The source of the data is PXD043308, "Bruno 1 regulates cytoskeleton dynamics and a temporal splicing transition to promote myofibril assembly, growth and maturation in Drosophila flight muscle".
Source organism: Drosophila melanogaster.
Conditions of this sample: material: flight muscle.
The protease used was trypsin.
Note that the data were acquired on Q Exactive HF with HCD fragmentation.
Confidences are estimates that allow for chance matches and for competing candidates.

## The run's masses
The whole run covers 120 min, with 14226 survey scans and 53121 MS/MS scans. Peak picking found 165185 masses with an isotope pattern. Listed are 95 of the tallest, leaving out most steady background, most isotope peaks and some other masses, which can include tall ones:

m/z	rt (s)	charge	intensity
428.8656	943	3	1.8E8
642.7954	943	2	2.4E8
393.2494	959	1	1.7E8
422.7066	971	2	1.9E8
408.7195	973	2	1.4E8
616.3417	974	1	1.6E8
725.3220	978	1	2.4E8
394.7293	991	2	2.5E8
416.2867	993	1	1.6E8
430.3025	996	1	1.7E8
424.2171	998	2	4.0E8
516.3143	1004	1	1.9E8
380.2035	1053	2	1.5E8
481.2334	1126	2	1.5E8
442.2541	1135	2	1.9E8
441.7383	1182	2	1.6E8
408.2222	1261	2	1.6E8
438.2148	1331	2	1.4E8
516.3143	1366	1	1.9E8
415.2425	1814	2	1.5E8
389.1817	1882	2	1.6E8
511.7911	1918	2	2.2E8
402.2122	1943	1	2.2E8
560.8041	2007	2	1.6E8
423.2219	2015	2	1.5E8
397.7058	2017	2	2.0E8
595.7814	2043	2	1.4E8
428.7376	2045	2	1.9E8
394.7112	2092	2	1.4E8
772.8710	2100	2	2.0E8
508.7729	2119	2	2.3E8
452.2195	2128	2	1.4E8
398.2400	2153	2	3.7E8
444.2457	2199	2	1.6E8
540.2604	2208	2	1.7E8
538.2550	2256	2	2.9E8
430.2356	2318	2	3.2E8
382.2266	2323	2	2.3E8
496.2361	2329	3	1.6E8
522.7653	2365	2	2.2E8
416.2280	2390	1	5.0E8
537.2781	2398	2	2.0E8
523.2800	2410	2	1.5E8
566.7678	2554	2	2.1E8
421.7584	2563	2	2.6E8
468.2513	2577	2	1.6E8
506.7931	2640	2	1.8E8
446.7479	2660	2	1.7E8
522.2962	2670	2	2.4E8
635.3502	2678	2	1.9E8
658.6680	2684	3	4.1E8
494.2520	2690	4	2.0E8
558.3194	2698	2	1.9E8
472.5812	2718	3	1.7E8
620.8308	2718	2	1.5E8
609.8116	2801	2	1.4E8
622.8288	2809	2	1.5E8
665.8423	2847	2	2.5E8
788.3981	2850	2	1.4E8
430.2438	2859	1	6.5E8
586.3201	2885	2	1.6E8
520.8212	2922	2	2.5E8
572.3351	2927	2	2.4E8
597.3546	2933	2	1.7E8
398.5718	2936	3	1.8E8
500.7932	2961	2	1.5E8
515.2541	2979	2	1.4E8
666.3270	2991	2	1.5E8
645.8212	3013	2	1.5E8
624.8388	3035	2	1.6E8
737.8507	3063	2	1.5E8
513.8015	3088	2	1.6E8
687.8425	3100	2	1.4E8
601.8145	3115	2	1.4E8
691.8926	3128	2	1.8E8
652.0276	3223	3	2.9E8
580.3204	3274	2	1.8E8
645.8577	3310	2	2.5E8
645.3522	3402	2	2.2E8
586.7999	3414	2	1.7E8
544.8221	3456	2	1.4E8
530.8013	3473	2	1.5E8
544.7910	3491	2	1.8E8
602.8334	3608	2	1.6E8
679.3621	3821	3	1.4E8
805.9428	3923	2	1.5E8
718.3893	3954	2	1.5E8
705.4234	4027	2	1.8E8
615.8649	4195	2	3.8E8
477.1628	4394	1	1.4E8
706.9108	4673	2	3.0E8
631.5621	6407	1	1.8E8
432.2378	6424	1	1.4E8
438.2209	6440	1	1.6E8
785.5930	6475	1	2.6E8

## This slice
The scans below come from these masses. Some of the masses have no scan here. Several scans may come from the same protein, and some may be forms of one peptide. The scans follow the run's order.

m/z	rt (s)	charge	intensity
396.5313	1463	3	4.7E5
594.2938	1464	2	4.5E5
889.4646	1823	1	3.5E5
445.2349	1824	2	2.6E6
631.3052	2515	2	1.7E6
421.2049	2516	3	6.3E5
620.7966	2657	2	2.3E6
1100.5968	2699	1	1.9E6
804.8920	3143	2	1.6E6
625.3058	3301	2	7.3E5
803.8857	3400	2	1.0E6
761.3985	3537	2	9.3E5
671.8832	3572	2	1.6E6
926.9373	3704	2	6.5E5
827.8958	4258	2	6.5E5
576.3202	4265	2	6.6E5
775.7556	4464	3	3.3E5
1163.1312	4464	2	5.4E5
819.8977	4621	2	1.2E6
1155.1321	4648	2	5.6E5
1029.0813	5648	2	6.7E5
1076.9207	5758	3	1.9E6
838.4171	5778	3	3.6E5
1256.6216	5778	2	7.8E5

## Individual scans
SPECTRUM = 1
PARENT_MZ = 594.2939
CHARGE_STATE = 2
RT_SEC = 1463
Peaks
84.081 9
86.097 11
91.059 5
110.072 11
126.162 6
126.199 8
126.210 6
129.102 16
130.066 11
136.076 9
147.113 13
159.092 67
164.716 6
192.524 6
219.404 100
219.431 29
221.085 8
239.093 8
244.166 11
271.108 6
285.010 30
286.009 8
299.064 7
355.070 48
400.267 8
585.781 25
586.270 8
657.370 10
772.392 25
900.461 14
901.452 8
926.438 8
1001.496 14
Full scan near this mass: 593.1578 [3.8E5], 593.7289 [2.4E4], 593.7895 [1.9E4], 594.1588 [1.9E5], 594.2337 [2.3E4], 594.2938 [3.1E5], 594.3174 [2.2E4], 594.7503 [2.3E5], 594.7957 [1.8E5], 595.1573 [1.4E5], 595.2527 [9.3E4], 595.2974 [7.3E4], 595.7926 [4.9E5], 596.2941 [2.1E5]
Call: WTQDQERPK
Probability correct: 99%
Other possibilities: none
Interpreted peaks:
147.113: y1 +K
244.166: y2 +P
400.267: y3 +R
657.370: y5 +QE
772.392: y6 +D
900.461: y7 +Q
1001.496: y8 +T
129.102: y1-H2O
585.781: p-NH3²⁺
84.081: immonium K-NH3
159.092: immonium W

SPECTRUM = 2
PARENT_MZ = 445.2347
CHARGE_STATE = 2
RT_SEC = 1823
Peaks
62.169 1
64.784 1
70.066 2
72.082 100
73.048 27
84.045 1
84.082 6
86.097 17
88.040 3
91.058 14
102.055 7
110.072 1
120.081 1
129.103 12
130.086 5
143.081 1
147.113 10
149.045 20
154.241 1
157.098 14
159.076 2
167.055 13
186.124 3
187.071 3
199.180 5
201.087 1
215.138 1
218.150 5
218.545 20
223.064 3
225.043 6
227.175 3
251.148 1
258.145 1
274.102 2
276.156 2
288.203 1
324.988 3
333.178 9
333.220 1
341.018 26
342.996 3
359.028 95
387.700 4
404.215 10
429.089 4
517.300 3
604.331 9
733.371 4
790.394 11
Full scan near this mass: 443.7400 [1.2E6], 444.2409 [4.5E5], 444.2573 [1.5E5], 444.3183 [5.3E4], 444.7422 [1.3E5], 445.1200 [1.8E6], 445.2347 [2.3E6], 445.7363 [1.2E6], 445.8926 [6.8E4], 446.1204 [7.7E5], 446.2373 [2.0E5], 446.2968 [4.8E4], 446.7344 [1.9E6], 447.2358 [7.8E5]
Call: VGESLAGEK
Probability correct: 99%
Other possibilities: none
Interpreted peaks:
147.113: y1 +K
276.156: y2 +E
333.178: y3 +G
404.215: y4 +A
517.300: y5 +L
604.331: y6 +S
733.371: y7 +E
790.394: y8 +G
157.098: b2 +VG
130.086: y1-NH3
129.103: a2
258.145: a3
159.076: internal GE-CO
187.071: internal GE
274.102: internal GES
72.082: immonium V
84.045: immonium E-H2O
84.082: immonium K-NH3
86.097: immonium L/I
102.055: immonium E

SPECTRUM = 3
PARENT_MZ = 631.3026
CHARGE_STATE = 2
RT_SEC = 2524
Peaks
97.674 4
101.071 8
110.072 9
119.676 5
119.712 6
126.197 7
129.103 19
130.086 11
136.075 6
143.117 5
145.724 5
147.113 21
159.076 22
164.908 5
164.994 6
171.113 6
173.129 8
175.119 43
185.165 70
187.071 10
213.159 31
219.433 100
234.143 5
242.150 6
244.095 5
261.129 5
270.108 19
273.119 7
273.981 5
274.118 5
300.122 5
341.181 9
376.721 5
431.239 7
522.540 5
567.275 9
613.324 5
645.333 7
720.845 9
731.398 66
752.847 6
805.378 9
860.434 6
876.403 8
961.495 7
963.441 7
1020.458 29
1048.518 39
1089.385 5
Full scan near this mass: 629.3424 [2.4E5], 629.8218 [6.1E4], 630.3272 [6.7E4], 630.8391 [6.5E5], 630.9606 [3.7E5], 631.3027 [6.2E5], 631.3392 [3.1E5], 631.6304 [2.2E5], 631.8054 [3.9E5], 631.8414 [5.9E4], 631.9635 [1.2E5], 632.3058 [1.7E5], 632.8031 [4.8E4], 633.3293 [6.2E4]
Call: GALGSAC(cam)VDHFK
Probability correct: 99%
Other possibilities: none
Interpreted peaks:
147.113: y1 +K
431.239: y3 +HF
645.333: y5 +VD
876.403: y7 +AC(cam)
963.441: y8 +S
1020.458: y9 +G
567.275: y10²⁺ +L
242.150: b3 +GAL
129.103: y1-H2O
130.086: y1-NH3
101.071: a2
110.072: immonium H

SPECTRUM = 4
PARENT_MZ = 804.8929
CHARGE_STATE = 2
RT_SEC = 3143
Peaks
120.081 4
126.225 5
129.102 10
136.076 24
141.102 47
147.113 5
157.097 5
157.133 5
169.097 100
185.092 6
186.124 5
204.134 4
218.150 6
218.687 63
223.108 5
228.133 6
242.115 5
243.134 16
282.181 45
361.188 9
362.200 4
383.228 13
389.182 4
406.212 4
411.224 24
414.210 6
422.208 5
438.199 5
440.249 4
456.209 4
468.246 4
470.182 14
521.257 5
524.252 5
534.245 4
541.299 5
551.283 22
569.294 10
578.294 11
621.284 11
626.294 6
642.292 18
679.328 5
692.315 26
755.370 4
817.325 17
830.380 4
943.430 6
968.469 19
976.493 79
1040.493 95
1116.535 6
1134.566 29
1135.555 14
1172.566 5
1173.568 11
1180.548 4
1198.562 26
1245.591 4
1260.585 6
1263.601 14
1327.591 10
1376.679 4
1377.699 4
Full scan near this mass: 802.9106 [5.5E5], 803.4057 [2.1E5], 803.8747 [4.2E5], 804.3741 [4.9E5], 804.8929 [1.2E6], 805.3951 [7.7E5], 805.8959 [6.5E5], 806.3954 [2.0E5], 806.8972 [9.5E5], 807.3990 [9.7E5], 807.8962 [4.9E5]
Call: PALEGTPGMIGYGM(ox)AK
Probability correct: 95%
Other possibilities: PALEGTPGM(ox)IGYGMAK [5%]
Interpreted peaks under the best match:
147.113: y1 +K
218.150: y2 +A
422.208: y4 +GM(ox)
642.292: y6 +GY
755.370: y7 +I
943.430: y9 +GM
1040.493: y10 +P
1198.562: y12 +GT
1327.591: y13 +E
169.097: b2 +PA
282.181: b3 +L
411.224: b4 +E
468.246: b5 +G
569.294: b6 +T
129.102: y1-H2O
578.294: y6-CH4SO
976.493: y10-CH4SO
1134.566: y12-CH4SO
1180.548: y12-H2O
1263.601: y13-CH4SO
551.283: b6-H2O
141.102: a2
383.228: a4
440.249: a5
541.299: a6
243.134: internal LE
136.076: immonium Y

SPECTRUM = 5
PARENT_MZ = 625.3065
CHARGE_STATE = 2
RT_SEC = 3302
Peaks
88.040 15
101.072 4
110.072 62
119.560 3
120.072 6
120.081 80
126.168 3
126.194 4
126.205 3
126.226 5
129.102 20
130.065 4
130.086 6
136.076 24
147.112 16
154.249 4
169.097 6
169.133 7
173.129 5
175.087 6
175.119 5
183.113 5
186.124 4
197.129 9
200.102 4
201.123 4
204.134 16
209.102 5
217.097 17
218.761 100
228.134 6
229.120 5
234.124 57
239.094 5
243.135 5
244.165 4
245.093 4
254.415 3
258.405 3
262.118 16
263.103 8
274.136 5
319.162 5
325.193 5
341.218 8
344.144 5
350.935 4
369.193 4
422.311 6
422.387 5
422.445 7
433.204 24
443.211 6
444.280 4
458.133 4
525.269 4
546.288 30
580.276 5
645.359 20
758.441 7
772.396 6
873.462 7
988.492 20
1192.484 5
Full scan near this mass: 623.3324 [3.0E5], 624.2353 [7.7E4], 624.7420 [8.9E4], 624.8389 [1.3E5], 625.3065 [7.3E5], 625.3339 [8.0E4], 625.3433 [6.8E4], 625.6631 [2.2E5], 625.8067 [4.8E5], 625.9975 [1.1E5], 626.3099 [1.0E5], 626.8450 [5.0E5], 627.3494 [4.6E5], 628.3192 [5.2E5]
Call: unidentified

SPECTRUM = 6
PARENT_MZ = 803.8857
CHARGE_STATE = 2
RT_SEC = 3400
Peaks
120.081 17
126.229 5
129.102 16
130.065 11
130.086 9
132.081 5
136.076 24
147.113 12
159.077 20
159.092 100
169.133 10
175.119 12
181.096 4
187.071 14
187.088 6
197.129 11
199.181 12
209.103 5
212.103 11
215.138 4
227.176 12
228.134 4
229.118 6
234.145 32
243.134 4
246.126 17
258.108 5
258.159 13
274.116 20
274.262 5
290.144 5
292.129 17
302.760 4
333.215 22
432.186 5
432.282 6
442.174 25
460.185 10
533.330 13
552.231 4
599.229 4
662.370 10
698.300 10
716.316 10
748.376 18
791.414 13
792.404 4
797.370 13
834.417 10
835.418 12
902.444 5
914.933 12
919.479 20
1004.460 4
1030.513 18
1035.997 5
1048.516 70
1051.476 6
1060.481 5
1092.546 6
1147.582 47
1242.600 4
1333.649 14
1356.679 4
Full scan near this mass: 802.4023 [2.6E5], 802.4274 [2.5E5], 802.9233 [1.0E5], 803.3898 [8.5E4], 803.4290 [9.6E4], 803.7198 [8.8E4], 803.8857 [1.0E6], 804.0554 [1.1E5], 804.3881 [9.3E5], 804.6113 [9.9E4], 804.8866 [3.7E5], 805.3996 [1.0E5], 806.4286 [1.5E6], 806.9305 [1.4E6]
Call: DASWVEQEETVVSK
Probability correct: 99%
Other possibilities: none
Interpreted peaks:
147.113: y1 +K
234.145: y2 +S
333.215: y3 +V
432.282: y4 +V
533.330: y5 +T
662.370: y6 +E
791.414: y7 +E
919.479: y8 +Q
1048.516: y9 +E
1147.582: y10 +V
187.071: b2 +DA
460.185: b4 +SW
129.102: y1-H2O
130.086: y1-NH3
902.444: y8-NH3
1030.513: y9-H2O
442.174: b4-H2O
159.077: a2
432.186: a4
229.118: internal VE
246.126: internal SW-CO
258.108: internal EQ
274.116: internal SW
159.092: immonium W

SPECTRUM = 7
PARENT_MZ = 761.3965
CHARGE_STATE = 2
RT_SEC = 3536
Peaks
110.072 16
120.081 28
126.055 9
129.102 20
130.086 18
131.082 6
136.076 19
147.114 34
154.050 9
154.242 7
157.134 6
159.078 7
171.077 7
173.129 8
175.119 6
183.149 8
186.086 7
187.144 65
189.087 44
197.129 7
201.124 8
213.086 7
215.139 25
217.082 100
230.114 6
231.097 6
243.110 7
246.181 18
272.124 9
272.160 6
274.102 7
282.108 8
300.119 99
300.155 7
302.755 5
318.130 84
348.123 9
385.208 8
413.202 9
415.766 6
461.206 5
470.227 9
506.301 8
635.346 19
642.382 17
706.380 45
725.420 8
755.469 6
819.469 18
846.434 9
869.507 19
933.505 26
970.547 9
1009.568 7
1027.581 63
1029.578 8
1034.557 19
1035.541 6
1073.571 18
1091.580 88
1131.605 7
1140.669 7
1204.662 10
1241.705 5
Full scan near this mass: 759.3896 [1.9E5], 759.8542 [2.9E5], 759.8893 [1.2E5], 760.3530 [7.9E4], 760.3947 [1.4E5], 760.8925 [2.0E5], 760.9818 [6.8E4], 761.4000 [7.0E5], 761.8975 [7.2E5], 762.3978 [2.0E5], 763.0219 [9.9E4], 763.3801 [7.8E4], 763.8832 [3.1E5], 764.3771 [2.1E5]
Call: SETLGTNLAEM(ox)IVK
Probability correct: 99%
Other possibilities: none
Interpreted peaks:
147.114: y1 +K
246.181: y2 +V
506.301: y4 +M(ox)I
635.346: y5 +E
706.380: y6 +A
819.469: y7 +L
933.505: y8 +N
1034.557: y9 +T
1091.580: y10 +G
1204.662: y11 +L
217.082: b2 +SE
318.130: b3 +T
129.102: y1-H2O
130.086: y1-NH3
642.382: y6-CH4SO
755.469: y7-CH4SO
869.507: y8-CH4SO
1027.581: y10-CH4SO
1073.571: y10-H2O
1140.669: y11-CH4SO
1241.705: y12-CH4SO
300.119: b3-H2O
413.202: b4-H2O
470.227: b5-H2O
189.087: a2
131.082: internal GT-CO
159.078: internal GT
187.144: internal TL-CO
197.129: internal TL-H2O
213.086: internal ET-H2O
215.139: internal TL
231.097: internal ET
272.160: internal TLG
348.123: internal AEM(ox)
461.206: internal LAEM(ox)

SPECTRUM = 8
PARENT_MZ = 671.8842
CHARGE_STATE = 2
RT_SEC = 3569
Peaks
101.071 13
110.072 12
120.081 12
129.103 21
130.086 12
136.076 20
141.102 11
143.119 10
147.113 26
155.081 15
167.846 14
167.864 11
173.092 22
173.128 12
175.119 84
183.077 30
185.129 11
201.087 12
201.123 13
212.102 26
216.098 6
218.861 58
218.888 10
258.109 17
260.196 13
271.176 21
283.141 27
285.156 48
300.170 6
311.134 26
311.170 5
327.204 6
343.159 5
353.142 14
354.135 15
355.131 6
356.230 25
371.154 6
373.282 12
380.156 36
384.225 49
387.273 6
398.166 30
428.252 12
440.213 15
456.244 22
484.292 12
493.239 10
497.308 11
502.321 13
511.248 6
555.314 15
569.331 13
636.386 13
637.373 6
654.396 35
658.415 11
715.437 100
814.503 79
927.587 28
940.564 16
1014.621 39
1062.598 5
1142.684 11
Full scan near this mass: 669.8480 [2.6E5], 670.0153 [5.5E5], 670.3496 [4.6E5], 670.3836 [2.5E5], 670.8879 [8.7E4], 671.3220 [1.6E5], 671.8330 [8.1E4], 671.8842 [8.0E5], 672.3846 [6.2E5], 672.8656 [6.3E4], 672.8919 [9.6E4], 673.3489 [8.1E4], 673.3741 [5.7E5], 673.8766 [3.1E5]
Call: EAGASLVGGVELIK
Probability correct: 99%
Other possibilities: none
Interpreted peaks:
147.113: y1 +K
260.196: y2 +I
373.282: y3 +L
502.321: y4 +E
658.415: y6 +GV
715.437: y7 +G
814.503: y8 +V
927.587: y9 +L
1014.621: y10 +S
1142.684: y12 +GA
201.087: b2 +EA
258.109: b3 +G
129.103: y1-H2O
130.086: y1-NH3
183.077: b2-H2O
311.134: b4-H2O
398.166: b5-H2O
511.248: b6-H2O
173.092: a2
216.098: internal GAS
327.204: internal LVGG
343.159: internal GGVE

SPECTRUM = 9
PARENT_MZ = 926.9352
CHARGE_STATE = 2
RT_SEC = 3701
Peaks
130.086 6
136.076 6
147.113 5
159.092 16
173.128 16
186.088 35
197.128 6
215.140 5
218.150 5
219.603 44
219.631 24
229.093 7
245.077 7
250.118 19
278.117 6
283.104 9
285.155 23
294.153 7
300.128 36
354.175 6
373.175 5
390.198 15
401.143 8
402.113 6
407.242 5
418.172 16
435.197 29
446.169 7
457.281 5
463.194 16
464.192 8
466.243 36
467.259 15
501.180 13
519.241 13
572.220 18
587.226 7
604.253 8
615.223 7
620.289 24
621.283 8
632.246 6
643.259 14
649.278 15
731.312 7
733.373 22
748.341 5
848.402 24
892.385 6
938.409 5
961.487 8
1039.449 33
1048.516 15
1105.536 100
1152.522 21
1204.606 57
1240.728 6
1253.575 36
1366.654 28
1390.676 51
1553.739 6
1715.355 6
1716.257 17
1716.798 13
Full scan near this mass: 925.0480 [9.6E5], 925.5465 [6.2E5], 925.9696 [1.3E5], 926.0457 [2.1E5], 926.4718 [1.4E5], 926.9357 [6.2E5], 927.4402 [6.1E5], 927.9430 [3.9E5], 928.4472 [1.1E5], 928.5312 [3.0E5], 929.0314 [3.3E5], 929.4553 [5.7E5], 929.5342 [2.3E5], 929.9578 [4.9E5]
Call: ANNYWVGSIDLTENEK
Probability correct: 90%
Other possibilities: none
Interpreted peaks:
147.113: y1 +K
390.198: y3 +NE
519.241: y4 +E
620.289: y5 +T
733.373: y6 +L
848.402: y7 +D
961.487: y8 +I
1048.516: y9 +S
1105.536: y10 +G
1204.606: y11 +V
1390.676: y12 +W
1553.739: y13 +Y
186.088: b2 +AN
300.128: b3 +N
463.194: b4 +Y
649.278: b5 +W
748.341: b6 +V
130.086: y1-NH3
373.175: y3-NH3
283.104: b3-NH3
446.169: b4-NH3
632.246: b5-NH3
731.312: b6-NH3
435.197: a4
197.128: internal LT-H2O
215.140: internal LT
229.093: internal NN
464.192: internal NYW
136.076: immonium Y
159.092: immonium W

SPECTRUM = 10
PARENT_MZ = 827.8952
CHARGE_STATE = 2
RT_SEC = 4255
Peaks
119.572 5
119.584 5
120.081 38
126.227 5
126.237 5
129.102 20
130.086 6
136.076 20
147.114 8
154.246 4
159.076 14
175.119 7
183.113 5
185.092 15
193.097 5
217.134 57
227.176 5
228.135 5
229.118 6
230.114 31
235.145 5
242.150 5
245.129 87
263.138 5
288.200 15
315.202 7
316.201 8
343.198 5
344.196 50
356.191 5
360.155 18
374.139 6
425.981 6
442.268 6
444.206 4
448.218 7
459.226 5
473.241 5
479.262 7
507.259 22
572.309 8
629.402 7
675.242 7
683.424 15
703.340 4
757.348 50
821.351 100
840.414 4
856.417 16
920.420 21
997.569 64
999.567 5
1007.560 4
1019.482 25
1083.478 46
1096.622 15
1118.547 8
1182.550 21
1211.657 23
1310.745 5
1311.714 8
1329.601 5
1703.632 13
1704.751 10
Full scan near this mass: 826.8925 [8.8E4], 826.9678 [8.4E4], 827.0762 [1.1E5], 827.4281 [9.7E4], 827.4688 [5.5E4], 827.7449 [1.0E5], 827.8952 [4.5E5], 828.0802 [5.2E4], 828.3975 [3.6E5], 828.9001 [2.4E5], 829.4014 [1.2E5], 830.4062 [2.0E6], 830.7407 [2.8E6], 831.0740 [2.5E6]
Call: IDPFVYVPEM(ox)WDK
Probability correct: 99%
Other possibilities: none
Interpreted peaks:
147.114: y1 +K
448.218: y3 +WD
821.351: y6 +PEM(ox)
920.420: y7 +V
1083.478: y8 +Y
1182.550: y9 +V
229.118: b2 +ID
473.241: b4 +PF
572.309: b5 +V
129.102: y1-H2O
130.086: y1-NH3
757.348: y6-CH4SO
856.417: y7-CH4SO
1019.482: y8-CH4SO
1118.547: y9-CH4SO
344.196: internal PFV
360.155: internal DPF
374.139: internal PEM(ox)
459.226: internal DPFV
507.259: internal PFVY
675.242: internal PEM(ox)WD
120.081: immonium F
136.076: immonium Y

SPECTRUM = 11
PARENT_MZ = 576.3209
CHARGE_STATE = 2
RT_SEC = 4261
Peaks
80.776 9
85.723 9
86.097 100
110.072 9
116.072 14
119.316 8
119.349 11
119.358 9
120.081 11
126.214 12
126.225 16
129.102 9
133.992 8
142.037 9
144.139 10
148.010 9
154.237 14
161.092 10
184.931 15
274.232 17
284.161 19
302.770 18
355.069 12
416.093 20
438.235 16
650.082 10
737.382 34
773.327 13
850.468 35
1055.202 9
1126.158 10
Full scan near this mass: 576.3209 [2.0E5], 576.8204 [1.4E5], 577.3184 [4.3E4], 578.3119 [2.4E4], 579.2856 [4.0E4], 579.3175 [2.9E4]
Call: STLLDALSGFK
Probability correct: 90%
Other possibilities: none
Interpreted peaks:
438.235: y4
737.382: y7 +DAL
850.468: y8 +L
129.102: y1-H2O
284.161: b3-H2O
161.092: a2
86.097: immonium L/I
120.081: immonium F

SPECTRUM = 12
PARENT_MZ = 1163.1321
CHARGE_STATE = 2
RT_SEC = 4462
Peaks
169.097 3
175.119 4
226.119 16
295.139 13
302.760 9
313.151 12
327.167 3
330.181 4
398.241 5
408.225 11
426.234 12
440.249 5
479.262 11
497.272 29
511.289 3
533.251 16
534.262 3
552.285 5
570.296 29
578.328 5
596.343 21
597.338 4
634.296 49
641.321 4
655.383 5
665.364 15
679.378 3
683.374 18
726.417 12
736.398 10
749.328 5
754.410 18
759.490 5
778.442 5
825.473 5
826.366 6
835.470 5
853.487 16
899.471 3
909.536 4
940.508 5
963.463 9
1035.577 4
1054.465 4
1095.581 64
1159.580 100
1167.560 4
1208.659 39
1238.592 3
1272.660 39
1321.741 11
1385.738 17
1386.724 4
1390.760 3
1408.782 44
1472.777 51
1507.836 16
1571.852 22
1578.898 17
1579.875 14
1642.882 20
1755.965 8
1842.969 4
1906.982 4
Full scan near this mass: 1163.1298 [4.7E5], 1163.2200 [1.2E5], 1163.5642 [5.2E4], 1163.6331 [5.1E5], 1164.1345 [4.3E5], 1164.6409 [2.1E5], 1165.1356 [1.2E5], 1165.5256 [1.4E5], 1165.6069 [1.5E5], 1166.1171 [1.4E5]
Call: SGLPAGSLAVSILPVTLDTPM(ox)NR
Probability correct: 99%
Other possibilities: none
Interpreted peaks:
175.119: y1 +R
533.251: y4 +PM(ox)N
634.296: y5 +T
749.328: y6 +D
963.463: y8 +TL
1159.580: y10 +PV
1272.660: y11 +L
1385.738: y12 +I
1472.777: y13 +S
1571.852: y14 +V
1642.882: y15 +A
1755.965: y16 +L
426.234: b5
570.296: b7 +GS
683.374: b8 +L
754.410: b9 +A
853.487: b10 +V
940.508: b11 +S
1095.581: y10-CH4SO
1208.659: y11-CH4SO
1321.741: y12-CH4SO
1408.782: y13-CH4SO
408.225: b5-H2O
552.285: b7-H2O
665.364: b8-H2O
736.398: b9-H2O
835.470: b10-H2O
1035.577: b12-H2O
398.241: a5
726.417: a9
169.097: internal PA
226.119: internal PAG
313.151: internal PAGS
497.272: internal PAGSLA

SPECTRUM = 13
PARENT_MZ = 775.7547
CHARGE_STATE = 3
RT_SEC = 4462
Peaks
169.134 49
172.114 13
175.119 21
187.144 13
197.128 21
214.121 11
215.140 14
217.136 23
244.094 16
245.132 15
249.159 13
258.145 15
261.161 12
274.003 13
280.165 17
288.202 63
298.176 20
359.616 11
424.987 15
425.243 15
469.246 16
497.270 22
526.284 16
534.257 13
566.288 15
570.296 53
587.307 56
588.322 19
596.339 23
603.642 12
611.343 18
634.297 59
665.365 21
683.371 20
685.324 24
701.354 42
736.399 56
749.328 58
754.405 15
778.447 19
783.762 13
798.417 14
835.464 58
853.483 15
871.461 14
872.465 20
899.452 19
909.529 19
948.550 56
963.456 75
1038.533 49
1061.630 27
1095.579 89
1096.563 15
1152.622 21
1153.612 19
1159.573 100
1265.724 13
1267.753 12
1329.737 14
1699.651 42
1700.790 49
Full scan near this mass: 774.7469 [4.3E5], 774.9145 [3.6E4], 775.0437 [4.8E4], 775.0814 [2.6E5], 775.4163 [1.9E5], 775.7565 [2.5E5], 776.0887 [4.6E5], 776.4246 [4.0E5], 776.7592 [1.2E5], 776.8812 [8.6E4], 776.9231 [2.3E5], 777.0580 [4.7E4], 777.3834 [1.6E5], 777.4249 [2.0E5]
Same neutral mass as scan 12, at another charge and at about the same time. Recurring here: that scan's b8, b9, b10, y1, y5, y6, y8 and y10.
Call: SGLPAGSLAVSILPVTLDTPM(ox)NR
Probability correct: 90%
Other possibilities: none
Interpreted peaks:
175.119: y1 +R
634.297: y5
749.328: y6 +D
963.456: y8 +TL
1159.573: y10 +PV
258.145: b3 +SGL
570.296: b7
683.371: b8 +L
754.405: b9 +A
853.483: b10 +V
685.324: y6-CH4SO
899.452: y8-CH4SO
1095.579: y10-CH4SO
665.365: b8-H2O
736.399: b9-H2O
835.464: b10-H2O
280.165: internal PVT-H2O
298.176: internal PVT
497.270: internal PAGSLA
526.284: internal PVTLD

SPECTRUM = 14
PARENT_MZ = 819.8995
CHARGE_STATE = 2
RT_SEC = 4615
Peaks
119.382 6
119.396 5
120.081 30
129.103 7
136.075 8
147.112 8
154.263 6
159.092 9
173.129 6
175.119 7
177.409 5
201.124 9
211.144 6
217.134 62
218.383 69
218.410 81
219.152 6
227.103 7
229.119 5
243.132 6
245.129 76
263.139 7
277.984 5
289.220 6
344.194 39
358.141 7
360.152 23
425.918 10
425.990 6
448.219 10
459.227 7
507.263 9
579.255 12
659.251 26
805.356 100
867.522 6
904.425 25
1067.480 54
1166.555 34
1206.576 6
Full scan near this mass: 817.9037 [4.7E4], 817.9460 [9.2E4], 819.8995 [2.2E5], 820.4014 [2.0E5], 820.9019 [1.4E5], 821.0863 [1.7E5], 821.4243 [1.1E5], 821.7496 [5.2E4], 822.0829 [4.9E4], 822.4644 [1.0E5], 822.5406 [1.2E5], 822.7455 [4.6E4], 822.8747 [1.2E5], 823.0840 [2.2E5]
Against scan 10, the neutral mass is about 15.99 Da lighter. Recurring here: that scan's b2, y1 and y3. Shifted by that mass: that scan's y6 to 805.356, y7 to 904.425, y8 to 1067.480, y9 to 1166.555.
Call: IDPFVYVPEMWDK
Probability correct: 99%
Other possibilities: none
Interpreted peaks:
147.112: y1 +K
448.219: y3 +WD
579.255: y4 +M
805.356: y6 +PE
904.425: y7 +V
1067.480: y8 +Y
1166.555: y9 +V
229.119: b2 +ID
129.103: y1-H2O
201.124: a2
344.194: internal PFV
358.141: internal PEM
360.152: internal DPF
459.227: internal DPFV
507.263: internal PFVY
659.251: internal PEMWD
120.081: immonium F
136.075: immonium Y
159.092: immonium W

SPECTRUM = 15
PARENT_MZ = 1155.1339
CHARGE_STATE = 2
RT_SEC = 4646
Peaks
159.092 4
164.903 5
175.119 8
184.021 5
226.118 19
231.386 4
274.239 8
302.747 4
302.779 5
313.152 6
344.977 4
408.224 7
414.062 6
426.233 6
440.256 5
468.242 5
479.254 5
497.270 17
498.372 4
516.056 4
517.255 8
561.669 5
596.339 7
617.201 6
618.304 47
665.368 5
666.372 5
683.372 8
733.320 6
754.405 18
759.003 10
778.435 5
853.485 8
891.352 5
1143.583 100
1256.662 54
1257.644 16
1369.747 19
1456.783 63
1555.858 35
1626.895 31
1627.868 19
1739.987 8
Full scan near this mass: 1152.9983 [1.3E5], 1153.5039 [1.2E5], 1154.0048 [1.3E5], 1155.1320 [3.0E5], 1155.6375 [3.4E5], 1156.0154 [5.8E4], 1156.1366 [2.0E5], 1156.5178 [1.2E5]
Compared with scan 13, the neutral mass is about 15.99 Da lighter. Recurring here: that scan's b8, b9, b10 and y1. Shifted by that mass: that scan's y5 to 618.304, y10 to 1143.583.
Call: SGLPAGSLAVSILPVTLDTPMNR
Probability correct: 99%
Other possibilities: none
Interpreted peaks:
175.119: y1 +R
517.255: y4 +PMN
618.304: y5 +T
733.320: y6 +D
1143.583: y10
1256.662: y11 +L
1369.747: y12 +I
1456.783: y13 +S
1555.858: y14 +V
778.435: y14²⁺
1626.895: y15 +A
1739.987: y16 +L
426.233: b5
683.372: b8 +GSL
754.405: b9 +A
853.485: b10 +V
408.224: b5-H2O
665.368: b8-H2O
226.118: internal PAG
313.152: internal PAGS
497.270: internal PAGSLA

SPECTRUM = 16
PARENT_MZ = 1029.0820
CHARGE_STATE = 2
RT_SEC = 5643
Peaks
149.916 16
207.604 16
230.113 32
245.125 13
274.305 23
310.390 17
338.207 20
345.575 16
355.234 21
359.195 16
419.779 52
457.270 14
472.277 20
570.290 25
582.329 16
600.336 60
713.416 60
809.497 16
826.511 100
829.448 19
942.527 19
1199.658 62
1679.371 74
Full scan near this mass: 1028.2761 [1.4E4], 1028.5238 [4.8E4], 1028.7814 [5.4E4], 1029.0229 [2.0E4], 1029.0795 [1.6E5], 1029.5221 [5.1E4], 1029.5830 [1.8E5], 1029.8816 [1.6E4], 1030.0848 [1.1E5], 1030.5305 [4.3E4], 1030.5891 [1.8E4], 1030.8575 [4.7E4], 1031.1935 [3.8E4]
Call: TGSLLQLITTNGITQLIAAE
Probability correct: 90%
Other possibilities: none
Interpreted peaks:
359.195: b4
472.277: b5 +L
600.336: b6 +Q
713.416: b7 +L
826.511: b8 +I
1199.658: b12
582.329: b6-H2O
230.113: internal TQ
355.234: internal LLQ

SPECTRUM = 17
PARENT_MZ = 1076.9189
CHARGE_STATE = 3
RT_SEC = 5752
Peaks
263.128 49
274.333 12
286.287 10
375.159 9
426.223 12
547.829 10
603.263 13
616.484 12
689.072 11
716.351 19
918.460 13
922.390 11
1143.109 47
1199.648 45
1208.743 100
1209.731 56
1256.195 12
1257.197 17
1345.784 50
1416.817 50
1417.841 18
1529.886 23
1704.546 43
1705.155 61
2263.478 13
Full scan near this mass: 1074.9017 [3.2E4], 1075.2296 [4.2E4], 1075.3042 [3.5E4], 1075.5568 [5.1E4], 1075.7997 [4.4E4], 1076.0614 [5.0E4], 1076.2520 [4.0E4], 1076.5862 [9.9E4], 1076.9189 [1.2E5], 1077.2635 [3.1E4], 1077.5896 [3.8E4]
Call: DITSGELLLSDYQYVIAHPNILAELVALR selected as M+2
Probability correct: 90%
Other possibilities: none
Interpreted peaks:
1208.743: y11
1345.784: y12 +H
1416.817: y13 +A
1529.886: y14 +I
1143.109: y20²⁺
1199.648: y21²⁺ +L
1256.195: y22²⁺ +L
603.263: b6
716.351: b7 +L
547.829: y10-NH3²⁺

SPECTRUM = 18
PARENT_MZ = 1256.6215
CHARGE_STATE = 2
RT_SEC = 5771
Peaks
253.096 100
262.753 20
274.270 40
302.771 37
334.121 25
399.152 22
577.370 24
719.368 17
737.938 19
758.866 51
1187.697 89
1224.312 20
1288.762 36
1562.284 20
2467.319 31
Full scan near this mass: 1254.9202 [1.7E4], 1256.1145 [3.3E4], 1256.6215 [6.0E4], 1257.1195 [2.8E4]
Call: WM(ox)PDADFGTWTPLTEVAGLFLK selected as M+1
Probability correct: 60%
Other possibilities: none
Interpreted peaks:
577.370: y5
1187.697: y11
1288.762: y12 +T
334.121: b2 +WM(ox)
399.152: internal PDAD

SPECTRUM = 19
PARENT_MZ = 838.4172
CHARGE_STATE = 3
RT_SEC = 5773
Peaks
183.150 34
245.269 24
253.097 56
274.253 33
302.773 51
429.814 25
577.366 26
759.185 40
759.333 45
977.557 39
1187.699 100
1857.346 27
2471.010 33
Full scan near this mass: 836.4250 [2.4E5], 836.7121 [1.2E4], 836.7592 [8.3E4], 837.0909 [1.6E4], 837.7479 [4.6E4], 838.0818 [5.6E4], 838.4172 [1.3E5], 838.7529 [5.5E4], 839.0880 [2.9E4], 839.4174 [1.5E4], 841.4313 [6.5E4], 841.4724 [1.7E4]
Call: WM(ox)PDADFGTWTPLTEVAGLFLK selected as M+2
Probability correct: 60%
Other possibilities: none
Interpreted peaks:
577.366: y5
977.557: y9
1187.699: y11 +PL

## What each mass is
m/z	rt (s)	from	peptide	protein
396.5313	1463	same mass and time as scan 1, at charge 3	WTQDQERPK	Dhpr
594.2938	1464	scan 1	WTQDQERPK	Dhpr
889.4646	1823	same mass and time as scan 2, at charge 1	VGESLAGEK	Dhpr
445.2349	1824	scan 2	VGESLAGEK	Dhpr
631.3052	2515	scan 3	GALGSAC(cam)VDHFK	Dhpr
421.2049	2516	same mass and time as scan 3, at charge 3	GALGSAC(cam)VDHFK	Dhpr
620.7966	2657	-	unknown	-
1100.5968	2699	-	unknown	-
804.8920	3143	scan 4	PALEGTPGMIGYGM(ox)AK (site uncertain)	Dhpr
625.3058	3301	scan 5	unknown	-
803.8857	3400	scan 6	DASWVEQEETVVSK	Dhpr
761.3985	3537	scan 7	SETLGTNLAEM(ox)IVK	mRpL1
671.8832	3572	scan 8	EAGASLVGGVELIK	mRpL1
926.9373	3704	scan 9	ANNYWVGSIDLTENEK	Dhpr
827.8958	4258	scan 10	IDPFVYVPEM(ox)WDK	mRpL1
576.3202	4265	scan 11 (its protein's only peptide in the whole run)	STLLDALSGFK	SD06390p (Q960D7) (rests on one peptide)
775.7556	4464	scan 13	SGLPAGSLAVSILPVTLDTPM(ox)NR	Dhpr
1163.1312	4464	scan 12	SGLPAGSLAVSILPVTLDTPM(ox)NR	Dhpr
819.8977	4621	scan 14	IDPFVYVPEMWDK	mRpL1
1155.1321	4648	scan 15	SGLPAGSLAVSILPVTLDTPMNR	Dhpr
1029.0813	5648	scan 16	TGSLLQLITTNGITQLIAAE	Dhpr
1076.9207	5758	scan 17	DITSGELLLSDYQYVIAHPNILAELVALR selected as M+2	mRpL1
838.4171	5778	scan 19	WM(ox)PDADFGTWTPLTEVAGLFLK selected as M+2 (uncertain)	Dhpr, if the peptide is right
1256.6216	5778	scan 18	WM(ox)PDADFGTWTPLTEVAGLFLK selected as M+1 (uncertain)	Dhpr, if the peptide is right

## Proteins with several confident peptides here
- Scans 1, 2, 3, 4, 6, 9, 12, 13, 15 and 16: 8 peptides of Dihydropteridine reductase (Dhpr, Q9VSU6). These scans cover residues 13-40, 50-72, 131-146, 161-183 and 207-235 of its 235 residues. Scans 18 and 19 may belong here too.
- Scans 7, 8, 10, 14 and 17: 4 peptides of Large ribosomal subunit protein uL1m (mRpL1, Q9VHT5). These scans cover residues 175-217, 229-242 and 316-328 of its 354 residues.